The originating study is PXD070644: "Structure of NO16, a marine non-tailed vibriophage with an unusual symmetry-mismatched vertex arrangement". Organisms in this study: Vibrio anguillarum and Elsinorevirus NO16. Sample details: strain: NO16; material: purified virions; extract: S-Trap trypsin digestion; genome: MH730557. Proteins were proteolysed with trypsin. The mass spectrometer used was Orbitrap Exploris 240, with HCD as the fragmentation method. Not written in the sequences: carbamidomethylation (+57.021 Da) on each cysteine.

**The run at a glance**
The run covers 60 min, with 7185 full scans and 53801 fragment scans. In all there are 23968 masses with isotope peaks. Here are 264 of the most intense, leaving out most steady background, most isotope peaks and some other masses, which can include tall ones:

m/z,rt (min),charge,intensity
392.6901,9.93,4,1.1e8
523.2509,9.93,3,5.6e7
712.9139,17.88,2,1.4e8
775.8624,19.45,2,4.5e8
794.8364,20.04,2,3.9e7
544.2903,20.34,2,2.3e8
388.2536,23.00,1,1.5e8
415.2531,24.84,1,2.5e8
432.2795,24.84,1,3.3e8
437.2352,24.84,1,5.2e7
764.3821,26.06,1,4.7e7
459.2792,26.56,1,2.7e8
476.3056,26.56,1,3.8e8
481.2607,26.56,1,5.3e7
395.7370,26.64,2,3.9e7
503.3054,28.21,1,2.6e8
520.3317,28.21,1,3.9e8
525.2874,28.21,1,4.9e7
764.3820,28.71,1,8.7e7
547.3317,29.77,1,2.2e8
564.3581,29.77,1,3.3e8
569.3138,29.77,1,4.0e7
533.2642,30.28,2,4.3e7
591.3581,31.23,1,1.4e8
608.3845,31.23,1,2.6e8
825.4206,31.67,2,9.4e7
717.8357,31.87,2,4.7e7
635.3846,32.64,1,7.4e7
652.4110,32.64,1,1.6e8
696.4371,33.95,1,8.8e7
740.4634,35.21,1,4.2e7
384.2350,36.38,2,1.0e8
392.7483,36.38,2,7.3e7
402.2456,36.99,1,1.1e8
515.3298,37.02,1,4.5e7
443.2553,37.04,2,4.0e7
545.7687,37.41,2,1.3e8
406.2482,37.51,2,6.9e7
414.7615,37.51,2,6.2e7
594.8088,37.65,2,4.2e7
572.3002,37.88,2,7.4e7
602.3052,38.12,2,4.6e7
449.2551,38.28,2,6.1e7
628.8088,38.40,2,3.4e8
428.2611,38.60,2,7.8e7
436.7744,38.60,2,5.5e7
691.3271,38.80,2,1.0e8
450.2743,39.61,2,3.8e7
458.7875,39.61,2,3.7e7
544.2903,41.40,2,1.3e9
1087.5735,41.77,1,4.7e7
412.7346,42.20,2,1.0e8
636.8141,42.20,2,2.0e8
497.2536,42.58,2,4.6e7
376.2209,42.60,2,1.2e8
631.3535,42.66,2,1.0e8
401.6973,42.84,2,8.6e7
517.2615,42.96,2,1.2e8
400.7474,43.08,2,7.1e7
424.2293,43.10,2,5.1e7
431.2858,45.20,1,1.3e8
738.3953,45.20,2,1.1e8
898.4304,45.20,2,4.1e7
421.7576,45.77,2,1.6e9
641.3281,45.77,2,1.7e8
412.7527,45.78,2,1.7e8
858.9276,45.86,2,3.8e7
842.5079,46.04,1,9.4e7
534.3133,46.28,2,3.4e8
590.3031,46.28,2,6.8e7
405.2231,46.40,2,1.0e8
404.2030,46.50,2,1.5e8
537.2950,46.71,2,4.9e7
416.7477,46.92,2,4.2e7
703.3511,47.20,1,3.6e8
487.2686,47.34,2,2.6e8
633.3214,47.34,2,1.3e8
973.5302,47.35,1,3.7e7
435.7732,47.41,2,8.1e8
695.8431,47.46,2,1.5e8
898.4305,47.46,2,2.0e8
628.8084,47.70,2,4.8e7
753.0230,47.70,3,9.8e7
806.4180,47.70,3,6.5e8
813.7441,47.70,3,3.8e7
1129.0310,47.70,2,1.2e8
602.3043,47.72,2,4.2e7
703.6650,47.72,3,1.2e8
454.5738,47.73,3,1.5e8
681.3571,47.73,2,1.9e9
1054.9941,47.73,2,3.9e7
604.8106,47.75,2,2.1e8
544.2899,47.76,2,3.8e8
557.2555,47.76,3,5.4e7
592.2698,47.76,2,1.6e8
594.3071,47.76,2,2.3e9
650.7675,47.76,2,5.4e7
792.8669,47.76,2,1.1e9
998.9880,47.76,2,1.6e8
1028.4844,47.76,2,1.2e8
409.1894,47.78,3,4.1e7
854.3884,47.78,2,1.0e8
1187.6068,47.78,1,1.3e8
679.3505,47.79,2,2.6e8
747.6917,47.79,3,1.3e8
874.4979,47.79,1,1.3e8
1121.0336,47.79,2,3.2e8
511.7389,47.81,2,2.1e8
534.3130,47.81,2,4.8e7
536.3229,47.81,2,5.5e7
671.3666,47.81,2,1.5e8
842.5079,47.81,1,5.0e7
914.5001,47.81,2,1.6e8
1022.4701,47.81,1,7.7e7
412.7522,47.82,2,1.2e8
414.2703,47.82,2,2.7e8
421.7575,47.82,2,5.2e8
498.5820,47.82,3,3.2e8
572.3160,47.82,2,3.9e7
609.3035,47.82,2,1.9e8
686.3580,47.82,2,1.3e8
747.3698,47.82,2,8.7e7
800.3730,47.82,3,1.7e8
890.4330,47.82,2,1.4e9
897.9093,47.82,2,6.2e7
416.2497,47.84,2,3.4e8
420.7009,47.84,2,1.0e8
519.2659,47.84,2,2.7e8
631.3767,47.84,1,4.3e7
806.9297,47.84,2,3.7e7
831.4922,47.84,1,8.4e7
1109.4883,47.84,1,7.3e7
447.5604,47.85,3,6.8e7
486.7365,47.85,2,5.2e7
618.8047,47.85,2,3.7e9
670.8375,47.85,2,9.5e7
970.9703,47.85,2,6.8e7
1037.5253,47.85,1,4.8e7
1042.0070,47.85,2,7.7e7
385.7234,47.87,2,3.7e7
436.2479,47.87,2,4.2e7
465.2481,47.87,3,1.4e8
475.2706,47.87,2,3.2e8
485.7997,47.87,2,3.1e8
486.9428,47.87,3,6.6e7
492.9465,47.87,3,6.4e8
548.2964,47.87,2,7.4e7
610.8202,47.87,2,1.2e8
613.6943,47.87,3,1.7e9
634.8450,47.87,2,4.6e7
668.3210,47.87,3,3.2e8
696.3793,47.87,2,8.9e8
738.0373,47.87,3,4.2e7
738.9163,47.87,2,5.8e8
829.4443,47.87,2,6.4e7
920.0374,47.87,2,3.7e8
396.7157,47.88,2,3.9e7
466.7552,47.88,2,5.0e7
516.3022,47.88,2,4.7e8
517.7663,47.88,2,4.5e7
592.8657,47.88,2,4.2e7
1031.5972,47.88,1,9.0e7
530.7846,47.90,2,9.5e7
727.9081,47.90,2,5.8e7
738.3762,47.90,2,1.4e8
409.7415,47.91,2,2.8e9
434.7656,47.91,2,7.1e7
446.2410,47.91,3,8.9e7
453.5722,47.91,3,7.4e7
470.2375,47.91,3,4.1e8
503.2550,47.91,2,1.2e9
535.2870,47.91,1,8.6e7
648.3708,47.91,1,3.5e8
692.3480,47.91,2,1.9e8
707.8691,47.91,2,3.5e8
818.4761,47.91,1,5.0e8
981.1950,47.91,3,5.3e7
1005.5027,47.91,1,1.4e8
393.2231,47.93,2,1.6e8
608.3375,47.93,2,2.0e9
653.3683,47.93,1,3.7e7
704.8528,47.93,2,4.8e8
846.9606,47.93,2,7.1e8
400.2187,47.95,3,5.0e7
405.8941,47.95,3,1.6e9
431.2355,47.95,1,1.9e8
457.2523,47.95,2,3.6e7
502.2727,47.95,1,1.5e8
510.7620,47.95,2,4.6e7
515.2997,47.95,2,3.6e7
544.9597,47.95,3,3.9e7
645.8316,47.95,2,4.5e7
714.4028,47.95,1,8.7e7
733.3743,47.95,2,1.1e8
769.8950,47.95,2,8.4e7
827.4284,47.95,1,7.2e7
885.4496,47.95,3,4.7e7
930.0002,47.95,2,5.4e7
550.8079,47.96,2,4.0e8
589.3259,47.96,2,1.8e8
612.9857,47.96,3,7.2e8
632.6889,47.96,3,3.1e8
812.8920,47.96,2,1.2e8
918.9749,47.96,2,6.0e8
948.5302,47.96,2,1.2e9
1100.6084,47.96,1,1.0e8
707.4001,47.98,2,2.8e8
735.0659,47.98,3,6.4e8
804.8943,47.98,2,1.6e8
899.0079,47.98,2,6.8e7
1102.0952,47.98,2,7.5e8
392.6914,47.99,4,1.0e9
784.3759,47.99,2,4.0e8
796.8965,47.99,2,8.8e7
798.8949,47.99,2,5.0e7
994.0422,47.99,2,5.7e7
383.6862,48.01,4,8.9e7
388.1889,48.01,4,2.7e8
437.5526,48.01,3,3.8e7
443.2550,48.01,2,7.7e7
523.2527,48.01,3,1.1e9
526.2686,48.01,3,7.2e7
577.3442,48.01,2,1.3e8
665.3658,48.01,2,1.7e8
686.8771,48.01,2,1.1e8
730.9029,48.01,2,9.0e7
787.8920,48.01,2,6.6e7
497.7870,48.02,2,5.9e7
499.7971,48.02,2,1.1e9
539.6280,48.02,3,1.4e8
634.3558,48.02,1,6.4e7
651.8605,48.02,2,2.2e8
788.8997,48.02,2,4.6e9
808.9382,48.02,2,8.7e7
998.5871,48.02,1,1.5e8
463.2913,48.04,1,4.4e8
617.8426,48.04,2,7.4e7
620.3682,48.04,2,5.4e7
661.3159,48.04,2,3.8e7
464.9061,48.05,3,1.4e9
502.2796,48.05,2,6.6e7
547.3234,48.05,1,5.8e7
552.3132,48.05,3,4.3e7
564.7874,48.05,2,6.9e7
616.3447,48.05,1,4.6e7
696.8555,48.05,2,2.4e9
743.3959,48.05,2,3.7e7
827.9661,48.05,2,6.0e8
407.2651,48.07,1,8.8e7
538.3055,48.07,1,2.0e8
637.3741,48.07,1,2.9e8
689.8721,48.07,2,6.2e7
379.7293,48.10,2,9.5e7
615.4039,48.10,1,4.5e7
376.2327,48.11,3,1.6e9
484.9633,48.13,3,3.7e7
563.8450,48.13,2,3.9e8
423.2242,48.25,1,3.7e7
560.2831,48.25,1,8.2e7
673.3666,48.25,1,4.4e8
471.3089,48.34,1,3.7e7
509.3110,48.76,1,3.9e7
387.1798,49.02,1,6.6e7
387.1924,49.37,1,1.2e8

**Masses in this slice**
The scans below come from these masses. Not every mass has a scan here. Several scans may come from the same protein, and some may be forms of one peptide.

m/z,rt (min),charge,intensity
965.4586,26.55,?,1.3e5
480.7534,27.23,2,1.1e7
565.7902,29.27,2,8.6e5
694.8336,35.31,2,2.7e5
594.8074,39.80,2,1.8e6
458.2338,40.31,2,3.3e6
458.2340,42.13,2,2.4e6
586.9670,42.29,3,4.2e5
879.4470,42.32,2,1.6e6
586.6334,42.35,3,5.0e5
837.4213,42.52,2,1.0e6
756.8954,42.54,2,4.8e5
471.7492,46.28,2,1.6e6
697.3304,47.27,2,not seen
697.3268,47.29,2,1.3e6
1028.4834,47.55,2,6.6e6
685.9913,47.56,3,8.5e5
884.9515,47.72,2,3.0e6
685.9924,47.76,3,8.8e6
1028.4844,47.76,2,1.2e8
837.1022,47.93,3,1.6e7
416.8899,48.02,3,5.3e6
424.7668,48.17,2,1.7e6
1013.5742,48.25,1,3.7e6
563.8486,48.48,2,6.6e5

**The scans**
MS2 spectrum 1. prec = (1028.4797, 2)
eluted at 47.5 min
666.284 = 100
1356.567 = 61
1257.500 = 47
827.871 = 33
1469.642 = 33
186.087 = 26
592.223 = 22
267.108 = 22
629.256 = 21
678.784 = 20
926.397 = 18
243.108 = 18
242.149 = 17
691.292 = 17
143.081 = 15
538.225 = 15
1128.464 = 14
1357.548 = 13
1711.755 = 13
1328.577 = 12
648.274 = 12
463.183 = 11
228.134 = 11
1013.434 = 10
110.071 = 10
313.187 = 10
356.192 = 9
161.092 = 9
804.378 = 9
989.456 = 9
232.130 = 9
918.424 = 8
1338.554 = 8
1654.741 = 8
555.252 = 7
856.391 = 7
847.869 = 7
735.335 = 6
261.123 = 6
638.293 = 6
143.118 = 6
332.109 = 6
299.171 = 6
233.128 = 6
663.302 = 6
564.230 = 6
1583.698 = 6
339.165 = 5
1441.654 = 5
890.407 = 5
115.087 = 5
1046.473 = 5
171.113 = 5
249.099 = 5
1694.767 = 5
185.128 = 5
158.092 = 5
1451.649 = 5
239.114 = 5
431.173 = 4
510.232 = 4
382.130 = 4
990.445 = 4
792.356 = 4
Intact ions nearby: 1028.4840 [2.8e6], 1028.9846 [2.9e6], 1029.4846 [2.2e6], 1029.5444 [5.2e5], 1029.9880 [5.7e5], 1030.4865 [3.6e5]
Fragment annotation: y2 (161.09); y3 (232.13); b2 (267.11); b3 (382.13); b5 (538.23); b6 (666.28); b8 (926.40); b9 (1013.43); b10 (1128.46); b11 (1257.50); b11^2 (629.26); b12 (1356.57); b12^2 (678.78); b13 (1469.64); b13^2 (735.34); b14 (1583.70); b14^2 (792.36); b15 (1654.74); b15^2 (827.87); b16 (1711.76); b16^2 (856.39); y2-H2O (143.08); b2-H2O (249.10); b6-H2O (648.27); b12-H2O (1338.55); b13-H2O (1451.65); b16-NH3^2 (847.87); a2 (239.11); a5 (510.23); a6 (638.29); a12 (1328.58); a13 (1441.65); int GI-CO (143.12); int NA-CO (158.09); int GI (171.11); int IA (185.13); int NA (186.09); int VQ (228.13); int PY-CO (233.13); int AGI (242.15); int NAG (243.11); int PY (261.12); int INA (299.17); int AGIA (313.19); int SDE (332.11); int INAG (356.19); int PYSD (463.18); int PYSDE (592.22); int PYSDEV (691.29); H immonium (110.07)
Match: HEN[Deamidated]GVQPYSDEVINAGIAAA 95%

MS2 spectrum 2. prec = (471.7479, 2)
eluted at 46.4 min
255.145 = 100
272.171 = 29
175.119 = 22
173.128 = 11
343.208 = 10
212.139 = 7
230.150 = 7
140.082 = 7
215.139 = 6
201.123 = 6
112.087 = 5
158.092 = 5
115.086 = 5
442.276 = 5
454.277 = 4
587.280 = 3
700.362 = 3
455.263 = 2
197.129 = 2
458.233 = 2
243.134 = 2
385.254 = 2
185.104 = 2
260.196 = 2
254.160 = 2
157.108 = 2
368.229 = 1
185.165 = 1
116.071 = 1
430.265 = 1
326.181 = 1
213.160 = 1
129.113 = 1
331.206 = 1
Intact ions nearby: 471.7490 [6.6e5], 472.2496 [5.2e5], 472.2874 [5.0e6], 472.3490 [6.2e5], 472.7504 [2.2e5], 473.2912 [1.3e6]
Fragment annotation: y1 (175.12); y3 (343.21); y4 (458.23); y5 (587.28); y6 (700.36); b2 (243.13); y1-H2O (157.11); y1-NH3 (158.09); y3-NH3 (326.18); a2 (215.14); R-NH3 immonium (112.09); R immonium (129.11)
Match: ELLEDPAR 95%

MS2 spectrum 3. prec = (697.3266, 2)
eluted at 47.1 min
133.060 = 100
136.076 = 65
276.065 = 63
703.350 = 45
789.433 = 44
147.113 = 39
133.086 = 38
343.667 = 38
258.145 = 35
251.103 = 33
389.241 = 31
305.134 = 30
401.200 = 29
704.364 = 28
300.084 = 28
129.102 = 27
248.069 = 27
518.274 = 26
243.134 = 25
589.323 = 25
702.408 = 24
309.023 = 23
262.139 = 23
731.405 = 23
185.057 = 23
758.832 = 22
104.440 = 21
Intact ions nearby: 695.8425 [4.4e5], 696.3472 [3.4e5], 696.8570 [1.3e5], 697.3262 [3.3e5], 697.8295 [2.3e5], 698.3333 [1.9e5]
Fragment annotation: y1 (147.11); y3 (389.24); y4 (518.27); y5 (589.32); y6 (702.41); y7 (789.43); b2 (276.07); y1-H2O (129.10); y2-H2O (258.15); a2 (248.07); int SLAE (401.20)
Match: DCDTLSLAEIEK 99%

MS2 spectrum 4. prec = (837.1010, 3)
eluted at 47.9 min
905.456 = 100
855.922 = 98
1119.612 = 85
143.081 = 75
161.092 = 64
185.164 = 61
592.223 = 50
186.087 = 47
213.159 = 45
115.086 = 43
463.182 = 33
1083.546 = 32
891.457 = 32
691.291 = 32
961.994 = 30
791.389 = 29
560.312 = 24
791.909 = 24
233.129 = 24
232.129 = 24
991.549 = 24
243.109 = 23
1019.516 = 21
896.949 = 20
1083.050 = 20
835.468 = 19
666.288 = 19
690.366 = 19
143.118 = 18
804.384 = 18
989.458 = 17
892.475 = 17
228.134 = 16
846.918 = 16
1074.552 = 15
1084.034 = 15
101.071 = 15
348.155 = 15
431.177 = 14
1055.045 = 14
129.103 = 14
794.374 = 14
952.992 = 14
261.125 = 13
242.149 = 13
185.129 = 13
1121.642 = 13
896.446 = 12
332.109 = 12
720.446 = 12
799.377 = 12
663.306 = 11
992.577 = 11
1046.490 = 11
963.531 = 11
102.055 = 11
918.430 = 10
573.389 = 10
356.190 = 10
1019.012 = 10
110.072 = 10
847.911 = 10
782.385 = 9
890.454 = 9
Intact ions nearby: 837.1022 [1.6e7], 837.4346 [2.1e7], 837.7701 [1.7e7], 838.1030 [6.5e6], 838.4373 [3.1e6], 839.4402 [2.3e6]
Compared with scan 1, the neutral mass is about 453.34 Da heavier. Recurring here: that scan's y2 and y3. Shifted by that mass, divided by the ion's charge: that scan's b2 to 720.45 (b6 here), b3 to 835.47 (b7 here), b5 to 991.55 (b9 here), b6 to 1119.61 (b10 here), b11^2 to 855.92 (b15^2 here).
Fragment annotation: y2 (161.09); y3 (232.13); b2 (213.16); b6 (720.45); b7 (835.47); b8 (892.48); b9 (991.55); b10 (1119.61); b10^2 (560.31); b12^2 (690.37); b14^2 (791.39); b15^2 (855.92); b16^2 (905.46); b17^2 (961.99); b18^2 (1019.01); b20^2 (1083.05); y2-H2O (143.08); y21-H2O^2 (1083.55); y21-NH3^2 (1084.03); b5-H2O (573.39); b14-H2O^2 (782.39); b15-H2O^2 (846.92); b16-H2O^2 (896.45); b16-NH3^2 (896.95); b17-H2O^2 (952.99); b20-NH3^2 (1074.55); a2 (185.16); int IA (185.13); int NA (186.09); int VQ (228.13); int PY-CO (233.13); int AGI (242.15); int NAG (243.11); int PY (261.13); int SDE (332.11); int PYS (348.16); int INAG (356.19); int SDEV (431.18); int PYSD (463.18); int PYSDE (592.22); int PYSDEV (691.29); Q immonium (101.07); E immonium (102.06); H immonium (110.07); b18^2 iso1 (1019.52)
Match: VIIKHEN[Deamidated]GVQPYSDEVINAGIAAA 98%

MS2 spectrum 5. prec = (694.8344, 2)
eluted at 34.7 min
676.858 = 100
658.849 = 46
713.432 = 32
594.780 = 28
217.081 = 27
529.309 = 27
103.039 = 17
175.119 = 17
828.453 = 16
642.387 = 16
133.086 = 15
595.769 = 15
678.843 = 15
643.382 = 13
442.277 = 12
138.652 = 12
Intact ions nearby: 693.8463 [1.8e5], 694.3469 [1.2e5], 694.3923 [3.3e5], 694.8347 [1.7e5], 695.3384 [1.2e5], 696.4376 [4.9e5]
Fragment annotation: y1 (175.12); y4 (442.28); y5 (529.31); y6 (642.39); y7 (713.43); y8 (828.45); b2 (217.08)
Match: TDETNDALSPAVR 99%

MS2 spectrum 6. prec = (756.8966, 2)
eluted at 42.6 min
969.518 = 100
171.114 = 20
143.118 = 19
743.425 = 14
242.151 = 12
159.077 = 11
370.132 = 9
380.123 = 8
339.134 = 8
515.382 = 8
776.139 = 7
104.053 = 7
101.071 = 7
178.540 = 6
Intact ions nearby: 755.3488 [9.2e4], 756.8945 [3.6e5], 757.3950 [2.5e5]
Fragment annotation: y7 (743.43); y9 (969.52); b2 (171.11); b3 (242.15); a2 (143.12); int AS (159.08); Q immonium (101.07); M immonium (104.05)
Match: AVASSQPEPVVAMAR 90%

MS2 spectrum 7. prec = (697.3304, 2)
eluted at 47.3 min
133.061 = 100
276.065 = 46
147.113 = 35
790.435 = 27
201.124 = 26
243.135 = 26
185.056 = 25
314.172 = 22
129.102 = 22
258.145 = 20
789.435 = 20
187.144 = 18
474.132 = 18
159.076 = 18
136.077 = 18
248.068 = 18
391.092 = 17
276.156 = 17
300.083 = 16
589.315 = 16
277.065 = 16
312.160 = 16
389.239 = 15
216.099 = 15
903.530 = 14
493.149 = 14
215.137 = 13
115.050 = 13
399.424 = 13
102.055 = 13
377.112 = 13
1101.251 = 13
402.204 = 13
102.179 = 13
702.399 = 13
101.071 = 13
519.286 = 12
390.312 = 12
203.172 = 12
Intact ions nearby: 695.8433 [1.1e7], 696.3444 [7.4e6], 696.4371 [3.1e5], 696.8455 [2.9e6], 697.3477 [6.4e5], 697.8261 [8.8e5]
The same precursor as scan 3 and at about the same time. Shared peaks include that scan's b2, y1, y3, y5, y6 and y7.
Fragment annotation: y1 (147.11); y2 (276.16); y3 (389.24); y5 (589.32); y6 (702.40); y7 (789.44); b2 (276.07); b3 (391.09); y1-H2O (129.10); y2-H2O (258.15); b4-H2O (474.13); a2 (248.07); int LAE (314.17); int CDT (377.11); E immonium (102.06)
Match: DCDTLSLAEIEK 99%

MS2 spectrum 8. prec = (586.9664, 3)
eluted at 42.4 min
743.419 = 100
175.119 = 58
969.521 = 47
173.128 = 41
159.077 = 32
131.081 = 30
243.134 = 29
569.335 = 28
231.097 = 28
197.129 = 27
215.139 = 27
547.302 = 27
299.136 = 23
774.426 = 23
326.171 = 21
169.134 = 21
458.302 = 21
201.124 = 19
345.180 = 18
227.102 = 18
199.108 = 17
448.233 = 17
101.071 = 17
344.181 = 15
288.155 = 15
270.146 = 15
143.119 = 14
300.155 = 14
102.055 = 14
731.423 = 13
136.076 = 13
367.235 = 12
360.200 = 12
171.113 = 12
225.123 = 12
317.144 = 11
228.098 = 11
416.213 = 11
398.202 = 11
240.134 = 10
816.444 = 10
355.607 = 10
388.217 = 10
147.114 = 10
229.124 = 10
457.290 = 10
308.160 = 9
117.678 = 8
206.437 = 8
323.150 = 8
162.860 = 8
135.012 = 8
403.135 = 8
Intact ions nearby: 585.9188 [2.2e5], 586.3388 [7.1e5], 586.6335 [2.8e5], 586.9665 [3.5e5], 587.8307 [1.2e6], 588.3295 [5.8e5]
Fragment annotation: y1 (175.12); y4 (448.23); y5 (547.30); y7 (743.42); y9 (969.52); b2 (159.08); b4 (317.14); b5 (416.21); b3-H2O (228.10); b4-H2O (299.14); b5-H2O (398.20); a2 (131.08); a5 (388.22); int EPV-H2O (308.16); int EPV (326.17); int PVVA (367.24); Q immonium (101.07); E immonium (102.06)
Match: SASAVASSQPEPVVAMAR via the M+1 peak 90%

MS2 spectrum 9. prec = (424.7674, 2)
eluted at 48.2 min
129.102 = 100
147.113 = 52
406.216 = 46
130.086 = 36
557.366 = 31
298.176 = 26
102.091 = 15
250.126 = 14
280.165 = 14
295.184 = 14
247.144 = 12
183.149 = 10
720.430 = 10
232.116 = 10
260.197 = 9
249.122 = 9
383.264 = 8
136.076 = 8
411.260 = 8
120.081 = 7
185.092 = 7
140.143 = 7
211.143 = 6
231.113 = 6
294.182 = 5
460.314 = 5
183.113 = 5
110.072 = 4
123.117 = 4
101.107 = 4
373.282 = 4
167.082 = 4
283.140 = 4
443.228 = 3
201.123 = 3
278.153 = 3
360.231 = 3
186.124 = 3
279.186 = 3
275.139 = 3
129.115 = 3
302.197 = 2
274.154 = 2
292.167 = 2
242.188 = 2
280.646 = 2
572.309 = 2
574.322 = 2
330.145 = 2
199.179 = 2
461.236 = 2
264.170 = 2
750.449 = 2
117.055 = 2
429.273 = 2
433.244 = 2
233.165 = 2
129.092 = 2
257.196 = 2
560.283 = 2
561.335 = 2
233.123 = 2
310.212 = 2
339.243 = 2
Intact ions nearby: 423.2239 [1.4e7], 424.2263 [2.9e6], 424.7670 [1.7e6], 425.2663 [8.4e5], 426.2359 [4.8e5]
Fragment annotation: y1 (147.11); y2 (260.20); y3 (373.28); y4 (460.31); y5 (557.37); y5^2 (279.19); y6 (720.43); b2 (292.17); y1-H2O (129.10); y1-NH3 (130.09); y2-H2O (242.19); b2-H2O (274.15); b2-NH3 (275.14); b5-NH3 (572.31); a1 (101.11); a2 (264.17); int PSL-H2O (280.17); int PSL (298.18); int PSLI (411.26); Y immonium (136.08)
Match: KYPSLIK 99%

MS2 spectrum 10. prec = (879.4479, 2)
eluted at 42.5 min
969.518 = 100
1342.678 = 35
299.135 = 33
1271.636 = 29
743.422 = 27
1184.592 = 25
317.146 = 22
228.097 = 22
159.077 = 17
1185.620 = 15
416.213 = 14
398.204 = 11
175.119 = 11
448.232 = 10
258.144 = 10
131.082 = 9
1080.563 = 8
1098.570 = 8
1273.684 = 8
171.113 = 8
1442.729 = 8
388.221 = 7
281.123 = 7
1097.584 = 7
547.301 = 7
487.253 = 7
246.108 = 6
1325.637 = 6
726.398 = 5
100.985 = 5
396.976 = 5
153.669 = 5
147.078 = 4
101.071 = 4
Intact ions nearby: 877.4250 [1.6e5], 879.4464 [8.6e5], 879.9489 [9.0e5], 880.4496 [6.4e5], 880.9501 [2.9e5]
Against scan 6, the neutral mass is about 245.10 Da heavier. Recurring here: scan 6's y7 and y9. Shifted by that mass: that scan's b2 to 416.21 (b5 here), b3 to 487.25 (b6 here).
Fragment annotation: y1 (175.12); y4 (448.23); y5 (547.30); y7 (743.42); y9 (969.52); y10 (1097.58); y11 (1184.59); y12 (1271.64); y13 (1342.68); b2 (159.08); b3 (246.11); b4 (317.15); b5 (416.21); b6 (487.25); y7-NH3 (726.40); y10-NH3 (1080.56); y13-NH3 (1325.64); b3-H2O (228.10); b4-H2O (299.14); b5-H2O (398.20); a2 (131.08); a5 (388.22); int AV (171.11); int SAV (258.14); Q immonium (101.07)
Match: SASAVASSQPEPVVAMAR 99%

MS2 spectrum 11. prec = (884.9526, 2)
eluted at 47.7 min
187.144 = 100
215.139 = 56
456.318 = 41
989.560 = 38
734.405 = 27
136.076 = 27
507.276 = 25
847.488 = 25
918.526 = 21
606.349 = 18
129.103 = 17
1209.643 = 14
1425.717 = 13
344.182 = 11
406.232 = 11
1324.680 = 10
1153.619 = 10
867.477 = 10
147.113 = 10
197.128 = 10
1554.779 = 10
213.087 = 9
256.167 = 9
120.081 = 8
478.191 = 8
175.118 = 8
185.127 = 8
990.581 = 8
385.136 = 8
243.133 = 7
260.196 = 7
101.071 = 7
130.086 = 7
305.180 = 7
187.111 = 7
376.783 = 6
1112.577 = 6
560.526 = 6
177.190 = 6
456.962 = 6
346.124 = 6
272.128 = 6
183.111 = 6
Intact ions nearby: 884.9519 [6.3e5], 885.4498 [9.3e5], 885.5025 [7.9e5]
Fragment annotation: y1 (147.11); y3 (305.18); y4 (406.23); y5 (507.28); y6 (606.35); y7 (734.41); y8 (847.49); y9 (918.53); y10 (989.56); y12 (1209.64); y13 (1324.68); y14 (1425.72); y15 (1554.78); b2 (215.14); b3 (344.18); y1-H2O (129.10); y1-NH3 (130.09); b2-H2O (197.13); a2 (187.14); int AI (185.13); int LE (243.13); int AAI (256.17); int ETD (346.12); Q immonium (101.07); Y immonium (136.08)
Match: TLETDGYAAIQVTTGTK 99%

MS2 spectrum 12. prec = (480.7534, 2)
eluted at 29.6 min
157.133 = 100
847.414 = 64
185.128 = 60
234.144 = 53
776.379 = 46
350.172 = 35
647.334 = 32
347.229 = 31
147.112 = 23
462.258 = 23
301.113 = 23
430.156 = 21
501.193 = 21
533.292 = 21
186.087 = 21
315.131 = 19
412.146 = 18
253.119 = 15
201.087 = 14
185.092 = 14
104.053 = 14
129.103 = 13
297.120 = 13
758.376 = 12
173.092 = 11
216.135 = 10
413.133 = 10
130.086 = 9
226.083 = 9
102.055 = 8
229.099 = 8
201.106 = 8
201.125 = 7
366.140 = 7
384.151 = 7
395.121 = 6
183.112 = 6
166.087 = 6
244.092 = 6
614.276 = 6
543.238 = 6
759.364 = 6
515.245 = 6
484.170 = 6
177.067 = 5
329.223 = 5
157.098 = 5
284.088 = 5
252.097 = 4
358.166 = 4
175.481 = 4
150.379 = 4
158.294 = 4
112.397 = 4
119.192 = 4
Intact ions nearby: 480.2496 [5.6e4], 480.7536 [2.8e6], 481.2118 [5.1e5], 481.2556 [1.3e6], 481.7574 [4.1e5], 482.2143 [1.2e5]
Fragment annotation: y1 (147.11); y2 (234.14); y3 (347.23); y4 (462.26); y5 (533.29); y6 (647.33); y7 (776.38); y8 (847.41); b2 (185.13); b6 (614.28); y1-H2O (129.10); y1-NH3 (130.09); y2-H2O (216.14); a2 (157.13); int AE-CO (173.09); int NA (186.09); int AE (201.09); int EN-H2O (226.08); int EN (244.09); int AEN-H2O (297.12); int NAD (301.11); int AEN (315.13); int ENAD (430.16); E immonium (102.06)
Match: IAENADISK 99%

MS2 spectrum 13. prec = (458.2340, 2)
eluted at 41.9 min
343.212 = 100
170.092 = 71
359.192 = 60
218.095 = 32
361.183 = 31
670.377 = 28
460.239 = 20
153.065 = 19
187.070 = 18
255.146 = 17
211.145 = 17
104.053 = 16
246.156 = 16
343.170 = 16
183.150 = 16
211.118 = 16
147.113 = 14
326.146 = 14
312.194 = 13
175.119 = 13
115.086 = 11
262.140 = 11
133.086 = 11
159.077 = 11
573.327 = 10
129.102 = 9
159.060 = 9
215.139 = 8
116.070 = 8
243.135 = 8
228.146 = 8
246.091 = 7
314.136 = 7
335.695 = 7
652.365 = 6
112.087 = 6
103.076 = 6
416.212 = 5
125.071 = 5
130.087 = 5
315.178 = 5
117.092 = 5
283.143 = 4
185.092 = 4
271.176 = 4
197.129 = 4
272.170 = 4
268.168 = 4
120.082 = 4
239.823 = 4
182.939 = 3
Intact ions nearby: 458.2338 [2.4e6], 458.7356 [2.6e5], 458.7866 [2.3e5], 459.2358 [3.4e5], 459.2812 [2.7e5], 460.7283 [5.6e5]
Fragment annotation: y1 (147.11); y2 (262.14); y3 (359.19); y4 (460.24); y5 (573.33); y6 (670.38); y6^2 (335.70); b2 (246.09); y1-H2O (129.10); y1-NH3 (130.09); y6-H2O (652.37); a2 (218.10); int PLT (312.19); int TPD (314.14); M immonium (104.05)
Match: NMPLTPDK 99%

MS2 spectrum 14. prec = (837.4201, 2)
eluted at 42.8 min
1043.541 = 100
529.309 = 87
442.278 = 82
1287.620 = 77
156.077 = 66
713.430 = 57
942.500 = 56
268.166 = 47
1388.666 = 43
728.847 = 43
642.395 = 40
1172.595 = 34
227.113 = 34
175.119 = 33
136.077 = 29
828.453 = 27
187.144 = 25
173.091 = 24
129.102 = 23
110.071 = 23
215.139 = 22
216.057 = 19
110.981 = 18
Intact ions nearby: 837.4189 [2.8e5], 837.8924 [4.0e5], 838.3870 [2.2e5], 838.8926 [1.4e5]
Against scan 5, this peptide measures about 285.17 Da heavier. The peaks in common include that scan's y1, y4, y5, y6, y7 and y8.
Fragment annotation: y1 (175.12); y4 (442.28); y5 (529.31); y6 (642.40); y7 (713.43); y8 (828.45); y9 (942.50); y10 (1043.54); y11 (1172.60); y12 (1287.62); y13 (1388.67); b2 (173.09); b3-H2O (268.17); int TL-CO (187.14); int TL (215.14)
Match: ATLTDETNDALSPAVR 99%

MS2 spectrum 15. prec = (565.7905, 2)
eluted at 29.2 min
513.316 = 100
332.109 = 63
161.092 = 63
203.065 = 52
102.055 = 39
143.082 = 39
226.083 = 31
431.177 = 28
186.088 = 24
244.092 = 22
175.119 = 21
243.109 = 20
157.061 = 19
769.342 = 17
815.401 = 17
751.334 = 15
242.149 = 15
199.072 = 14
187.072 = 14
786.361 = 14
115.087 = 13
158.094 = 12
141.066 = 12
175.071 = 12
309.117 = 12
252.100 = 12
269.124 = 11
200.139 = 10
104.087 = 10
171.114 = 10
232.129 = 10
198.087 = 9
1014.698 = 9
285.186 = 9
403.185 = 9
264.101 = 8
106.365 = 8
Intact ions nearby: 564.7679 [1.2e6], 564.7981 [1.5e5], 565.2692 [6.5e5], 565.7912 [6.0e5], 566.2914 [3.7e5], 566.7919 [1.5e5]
Against scan 1, the neutral mass is about 925.38 Da lighter. The peaks in common include that scan's y2 and y3. Moved by the same mass: scan 1's b12 to 431.18 (b4 here), b16 to 786.36 (b8 here).
Fragment annotation: y2 (161.09); y3 (232.13); b2 (203.07); b3 (332.11); b4 (431.18); b8 (786.36); y2-H2O (143.08); b8-NH3 (769.34); a2 (175.07); a4 (403.19); int AGI (242.15); int NAG (243.11); E immonium (102.06)
Match: SDEVINAGIAAA 90%

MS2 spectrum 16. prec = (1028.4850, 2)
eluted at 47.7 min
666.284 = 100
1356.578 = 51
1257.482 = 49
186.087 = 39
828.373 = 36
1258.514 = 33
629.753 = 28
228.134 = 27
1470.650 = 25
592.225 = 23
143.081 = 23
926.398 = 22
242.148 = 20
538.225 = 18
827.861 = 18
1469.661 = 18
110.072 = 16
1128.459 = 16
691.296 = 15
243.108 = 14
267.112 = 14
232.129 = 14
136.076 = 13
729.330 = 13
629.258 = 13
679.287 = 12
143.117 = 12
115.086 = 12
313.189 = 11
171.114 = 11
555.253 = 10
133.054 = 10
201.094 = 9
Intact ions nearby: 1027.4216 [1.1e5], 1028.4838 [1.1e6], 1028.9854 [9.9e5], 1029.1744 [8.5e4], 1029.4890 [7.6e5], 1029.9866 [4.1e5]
Same precursor as scan 1 and at about the same time. The peaks in common include scan 1's b8, b10, b11, b11^2, b12, b13, b15^2 and y3.
Fragment annotation: y3 (232.13); b2 (267.11); b5 (538.23); b6 (666.28); b8 (926.40); b10 (1128.46); b11 (1257.48); b11^2 (629.26); b12 (1356.58); b13 (1469.66); b15^2 (827.86); y2-H2O (143.08); int GI-CO (143.12); int GI (171.11); int NA (186.09); int VQ (228.13); int AGI (242.15); int NAG (243.11); int AGIA (313.19); int PYSDE (592.23); int PYSDEV (691.30); H immonium (110.07); Y immonium (136.08)
Match: HEN[Deamidated]GVQPYSDEVINAGIAAA 95%

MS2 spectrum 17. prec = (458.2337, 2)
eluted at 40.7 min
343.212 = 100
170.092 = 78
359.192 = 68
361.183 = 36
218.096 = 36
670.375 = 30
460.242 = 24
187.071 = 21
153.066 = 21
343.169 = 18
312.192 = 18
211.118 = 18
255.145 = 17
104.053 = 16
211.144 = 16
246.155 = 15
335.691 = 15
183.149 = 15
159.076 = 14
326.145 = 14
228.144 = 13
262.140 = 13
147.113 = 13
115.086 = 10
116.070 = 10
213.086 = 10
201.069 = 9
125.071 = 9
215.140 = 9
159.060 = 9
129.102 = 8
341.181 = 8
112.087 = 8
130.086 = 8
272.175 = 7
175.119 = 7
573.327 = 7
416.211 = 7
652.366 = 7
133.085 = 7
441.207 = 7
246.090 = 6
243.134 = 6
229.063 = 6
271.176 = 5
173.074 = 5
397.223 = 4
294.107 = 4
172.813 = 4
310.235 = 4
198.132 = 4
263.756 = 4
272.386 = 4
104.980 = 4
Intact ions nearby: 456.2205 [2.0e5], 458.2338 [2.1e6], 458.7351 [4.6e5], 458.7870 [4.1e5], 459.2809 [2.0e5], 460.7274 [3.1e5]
Same precursor as scan 13. Recurring here: scan 13's b2, y1, y2, y3, y4, y5, y6 and y6^2.
Fragment annotation: y1 (147.11); y2 (262.14); y3 (359.19); y4 (460.24); y5 (573.33); y6 (670.38); y6^2 (335.69); b2 (246.09); y1-H2O (129.10); y1-NH3 (130.09); y3-H2O (341.18); y6-H2O (652.37); b2-NH3 (229.06); a2 (218.10); int PLT (312.19); M immonium (104.05)
Match: NMPLTPDK 99%

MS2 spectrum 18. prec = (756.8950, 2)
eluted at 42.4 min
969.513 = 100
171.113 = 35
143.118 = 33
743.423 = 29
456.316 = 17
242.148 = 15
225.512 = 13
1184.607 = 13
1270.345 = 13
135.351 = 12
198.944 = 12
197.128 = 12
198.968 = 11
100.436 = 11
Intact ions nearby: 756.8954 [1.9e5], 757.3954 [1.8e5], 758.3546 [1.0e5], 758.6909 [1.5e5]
Same precursor as scan 6 and at about the same time. Recurring here: that scan's b2, b3, y7 and y9.
Fragment annotation: y7 (743.42); y9 (969.51); y11 (1184.61); b2 (171.11); b3 (242.15); a2 (143.12); int PV (197.13)
Match: AVASSQPEPVVAMAR 90%

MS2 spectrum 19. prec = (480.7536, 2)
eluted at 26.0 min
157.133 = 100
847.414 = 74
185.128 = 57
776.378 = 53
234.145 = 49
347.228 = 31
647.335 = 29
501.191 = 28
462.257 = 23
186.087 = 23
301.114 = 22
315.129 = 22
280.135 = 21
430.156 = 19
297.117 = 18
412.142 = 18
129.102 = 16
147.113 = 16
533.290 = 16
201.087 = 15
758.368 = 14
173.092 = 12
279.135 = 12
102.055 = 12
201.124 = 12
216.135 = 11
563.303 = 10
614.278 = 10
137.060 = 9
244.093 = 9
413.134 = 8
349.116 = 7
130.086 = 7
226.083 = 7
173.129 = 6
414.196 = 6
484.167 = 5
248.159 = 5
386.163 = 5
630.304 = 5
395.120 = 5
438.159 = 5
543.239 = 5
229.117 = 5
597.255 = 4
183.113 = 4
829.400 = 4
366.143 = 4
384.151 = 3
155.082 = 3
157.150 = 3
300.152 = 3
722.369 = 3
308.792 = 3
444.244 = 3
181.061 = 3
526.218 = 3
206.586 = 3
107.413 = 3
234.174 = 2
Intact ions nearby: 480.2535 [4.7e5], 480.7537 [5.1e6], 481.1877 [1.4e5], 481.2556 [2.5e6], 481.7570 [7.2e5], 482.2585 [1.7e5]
The same precursor as scan 12, but 4 min earlier. Shared peaks include that scan's y1, y2, y3, y4, y5, y6, y7 and y8.
Fragment annotation: y1 (147.11); y2 (234.15); y3 (347.23); y4 (462.26); y5 (533.29); y6 (647.34); y7 (776.38); y8 (847.41); b2 (185.13); b6 (614.28); y1-H2O (129.10); y1-NH3 (130.09); y2-H2O (216.14); y4-H2O (444.24); y6-NH3 (630.30); y7-H2O (758.37); y8-H2O (829.40); b6-NH3 (597.26); a2 (157.13); int AE-CO (173.09); int IS-CO (173.13); int IS-H2O (183.11); int NA (186.09); int AE (201.09); int IS (201.12); int EN-H2O (226.08); int DI (229.12); int EN (244.09); int AEN-H2O (297.12); int ADI (300.15); int NAD (301.11); int AEN (315.13); int NADI (414.20); int ENAD (430.16); E immonium (102.06)
Match: IAENADISK 99%

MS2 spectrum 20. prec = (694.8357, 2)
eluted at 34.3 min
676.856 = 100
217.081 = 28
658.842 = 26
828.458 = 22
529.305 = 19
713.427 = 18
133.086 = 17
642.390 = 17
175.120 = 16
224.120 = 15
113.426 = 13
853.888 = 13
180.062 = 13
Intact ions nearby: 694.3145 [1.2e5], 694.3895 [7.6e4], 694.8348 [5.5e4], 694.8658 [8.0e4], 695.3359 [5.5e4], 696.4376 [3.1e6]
Same precursor as scan 5 and at about the same time. The peaks in common include scan 5's b2, y1, y5, y6, y7 and y8.
Fragment annotation: y1 (175.12); y5 (529.31); y6 (642.39); y7 (713.43); y8 (828.46); b2 (217.08)
Match: TDETNDALSPAVR 99%

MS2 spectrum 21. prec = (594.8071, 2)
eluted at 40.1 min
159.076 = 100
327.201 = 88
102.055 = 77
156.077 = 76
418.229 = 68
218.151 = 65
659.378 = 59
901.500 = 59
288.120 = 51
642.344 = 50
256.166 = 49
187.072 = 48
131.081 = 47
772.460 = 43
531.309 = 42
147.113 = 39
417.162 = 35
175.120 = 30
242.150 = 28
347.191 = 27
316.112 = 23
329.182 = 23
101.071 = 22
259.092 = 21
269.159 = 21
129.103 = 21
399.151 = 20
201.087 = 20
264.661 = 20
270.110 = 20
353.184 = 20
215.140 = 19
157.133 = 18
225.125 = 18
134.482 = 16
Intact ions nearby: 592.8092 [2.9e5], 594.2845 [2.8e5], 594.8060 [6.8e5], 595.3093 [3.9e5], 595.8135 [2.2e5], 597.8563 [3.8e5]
Fragment annotation: y1 (147.11); y2 (218.15); y3 (347.19); y4 (418.23); y5 (531.31); y6 (659.38); y7 (772.46); y8 (901.50); b2 (159.08); b3 (288.12); b4 (417.16); y1-H2O (129.10); y3-H2O (329.18); y6-NH3 (642.34); b3-H2O (270.11); b4-H2O (399.15); a2 (131.08); int GE (187.07); int AE (201.09); int IQ (242.15); int EE (259.09); int GEE (316.11); Q immonium (101.07); E immonium (102.06)
Match: TGEEIQIAEAK 99%

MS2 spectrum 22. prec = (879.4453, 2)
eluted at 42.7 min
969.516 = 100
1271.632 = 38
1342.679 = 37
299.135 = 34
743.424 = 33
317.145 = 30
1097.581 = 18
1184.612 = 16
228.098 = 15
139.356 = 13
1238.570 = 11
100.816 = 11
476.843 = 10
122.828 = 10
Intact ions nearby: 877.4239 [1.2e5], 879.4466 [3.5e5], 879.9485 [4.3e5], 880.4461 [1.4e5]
The same precursor as scan 10 and at about the same time. The peaks in common include scan 10's b4, y7, y9, y10, y11, y12 and y13.
Fragment annotation: y7 (743.42); y9 (969.52); y10 (1097.58); y11 (1184.61); y12 (1271.63); y13 (1342.68); b4 (317.15); b3-H2O (228.10); b4-H2O (299.14)
Match: SASAVASSQPEPVVAMAR 90%

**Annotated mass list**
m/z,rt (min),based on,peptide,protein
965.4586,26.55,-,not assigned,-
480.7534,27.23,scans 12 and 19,IAENADISK,HU family DNA-binding protein (A0A191W301)
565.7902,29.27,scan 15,SDEVINAGIAAA,Structural protein (A0AAW4AQF6)
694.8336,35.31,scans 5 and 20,TDETNDALSPAVR,odhB
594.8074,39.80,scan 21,TGEEIQIAEAK,HU family DNA-binding protein (A0A191W301)
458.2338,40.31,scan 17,NMPLTPDK,Structural protein (A0AAW4AQF6)
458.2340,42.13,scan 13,NMPLTPDK,Structural protein (A0AAW4AQF6)
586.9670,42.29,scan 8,SASAVASSQPEPVVAMAR via the M+1 peak,odhB
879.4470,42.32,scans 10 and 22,SASAVASSQPEPVVAMAR,odhB
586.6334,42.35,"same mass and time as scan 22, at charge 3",SASAVASSQPEPVVAMAR,odhB
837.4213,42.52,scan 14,ATLTDETNDALSPAVR,odhB
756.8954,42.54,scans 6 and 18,AVASSQPEPVVAMAR,odhB
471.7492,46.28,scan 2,ELLEDPAR,odhB
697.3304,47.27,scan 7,DCDTLSLAEIEK,odhB
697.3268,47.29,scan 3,DCDTLSLAEIEK,odhB
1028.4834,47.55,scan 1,HEN[Deamidated]GVQPYSDEVINAGIAAA,Structural protein (A0AAW4AQF6)
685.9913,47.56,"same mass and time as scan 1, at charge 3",HEN[Deamidated]GVQPYSDEVINAGIAAA,Structural protein (A0AAW4AQF6)
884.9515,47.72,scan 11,TLETDGYAAIQVTTGTK,rplC
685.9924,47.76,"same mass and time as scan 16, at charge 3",HEN[Deamidated]GVQPYSDEVINAGIAAA,Structural protein (A0AAW4AQF6)
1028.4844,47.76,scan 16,HEN[Deamidated]GVQPYSDEVINAGIAAA,Structural protein (A0AAW4AQF6)
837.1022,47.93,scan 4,VIIKHEN[Deamidated]GVQPYSDEVINAGIAAA,Structural protein (A0AAW4AQF6)
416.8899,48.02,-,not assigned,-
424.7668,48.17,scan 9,KYPSLIK,Structural protein (A0AAW4AQF6)
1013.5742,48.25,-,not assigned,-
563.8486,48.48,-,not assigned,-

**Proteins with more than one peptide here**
- Scans 1, 4, 9, 13, 15, 16 and 17: 5 peptides of Structural protein (EAY07_15815, A0AAW4AQF6). These scans cover residues 90-127 of its 127 residues.
- Scans 2, 3, 5, 6, 7, 8, 10, 14, 18, 20 and 22: 6 peptides of Dihydrolipoyllysine-residue succinyltransferase component of 2-oxoglutarate dehydrogenase complex (odhB, A0ABR9Z1H7). These scans cover residues 103-118, 154-171, 283-294 and 390-397 of its 402 residues.
- Scans 12, 19 and 21: 2 peptides of HU family DNA-binding protein (DYL72_13410, A0A191W301). These scans cover residues 10-18 and 65-75 of its 90 residues.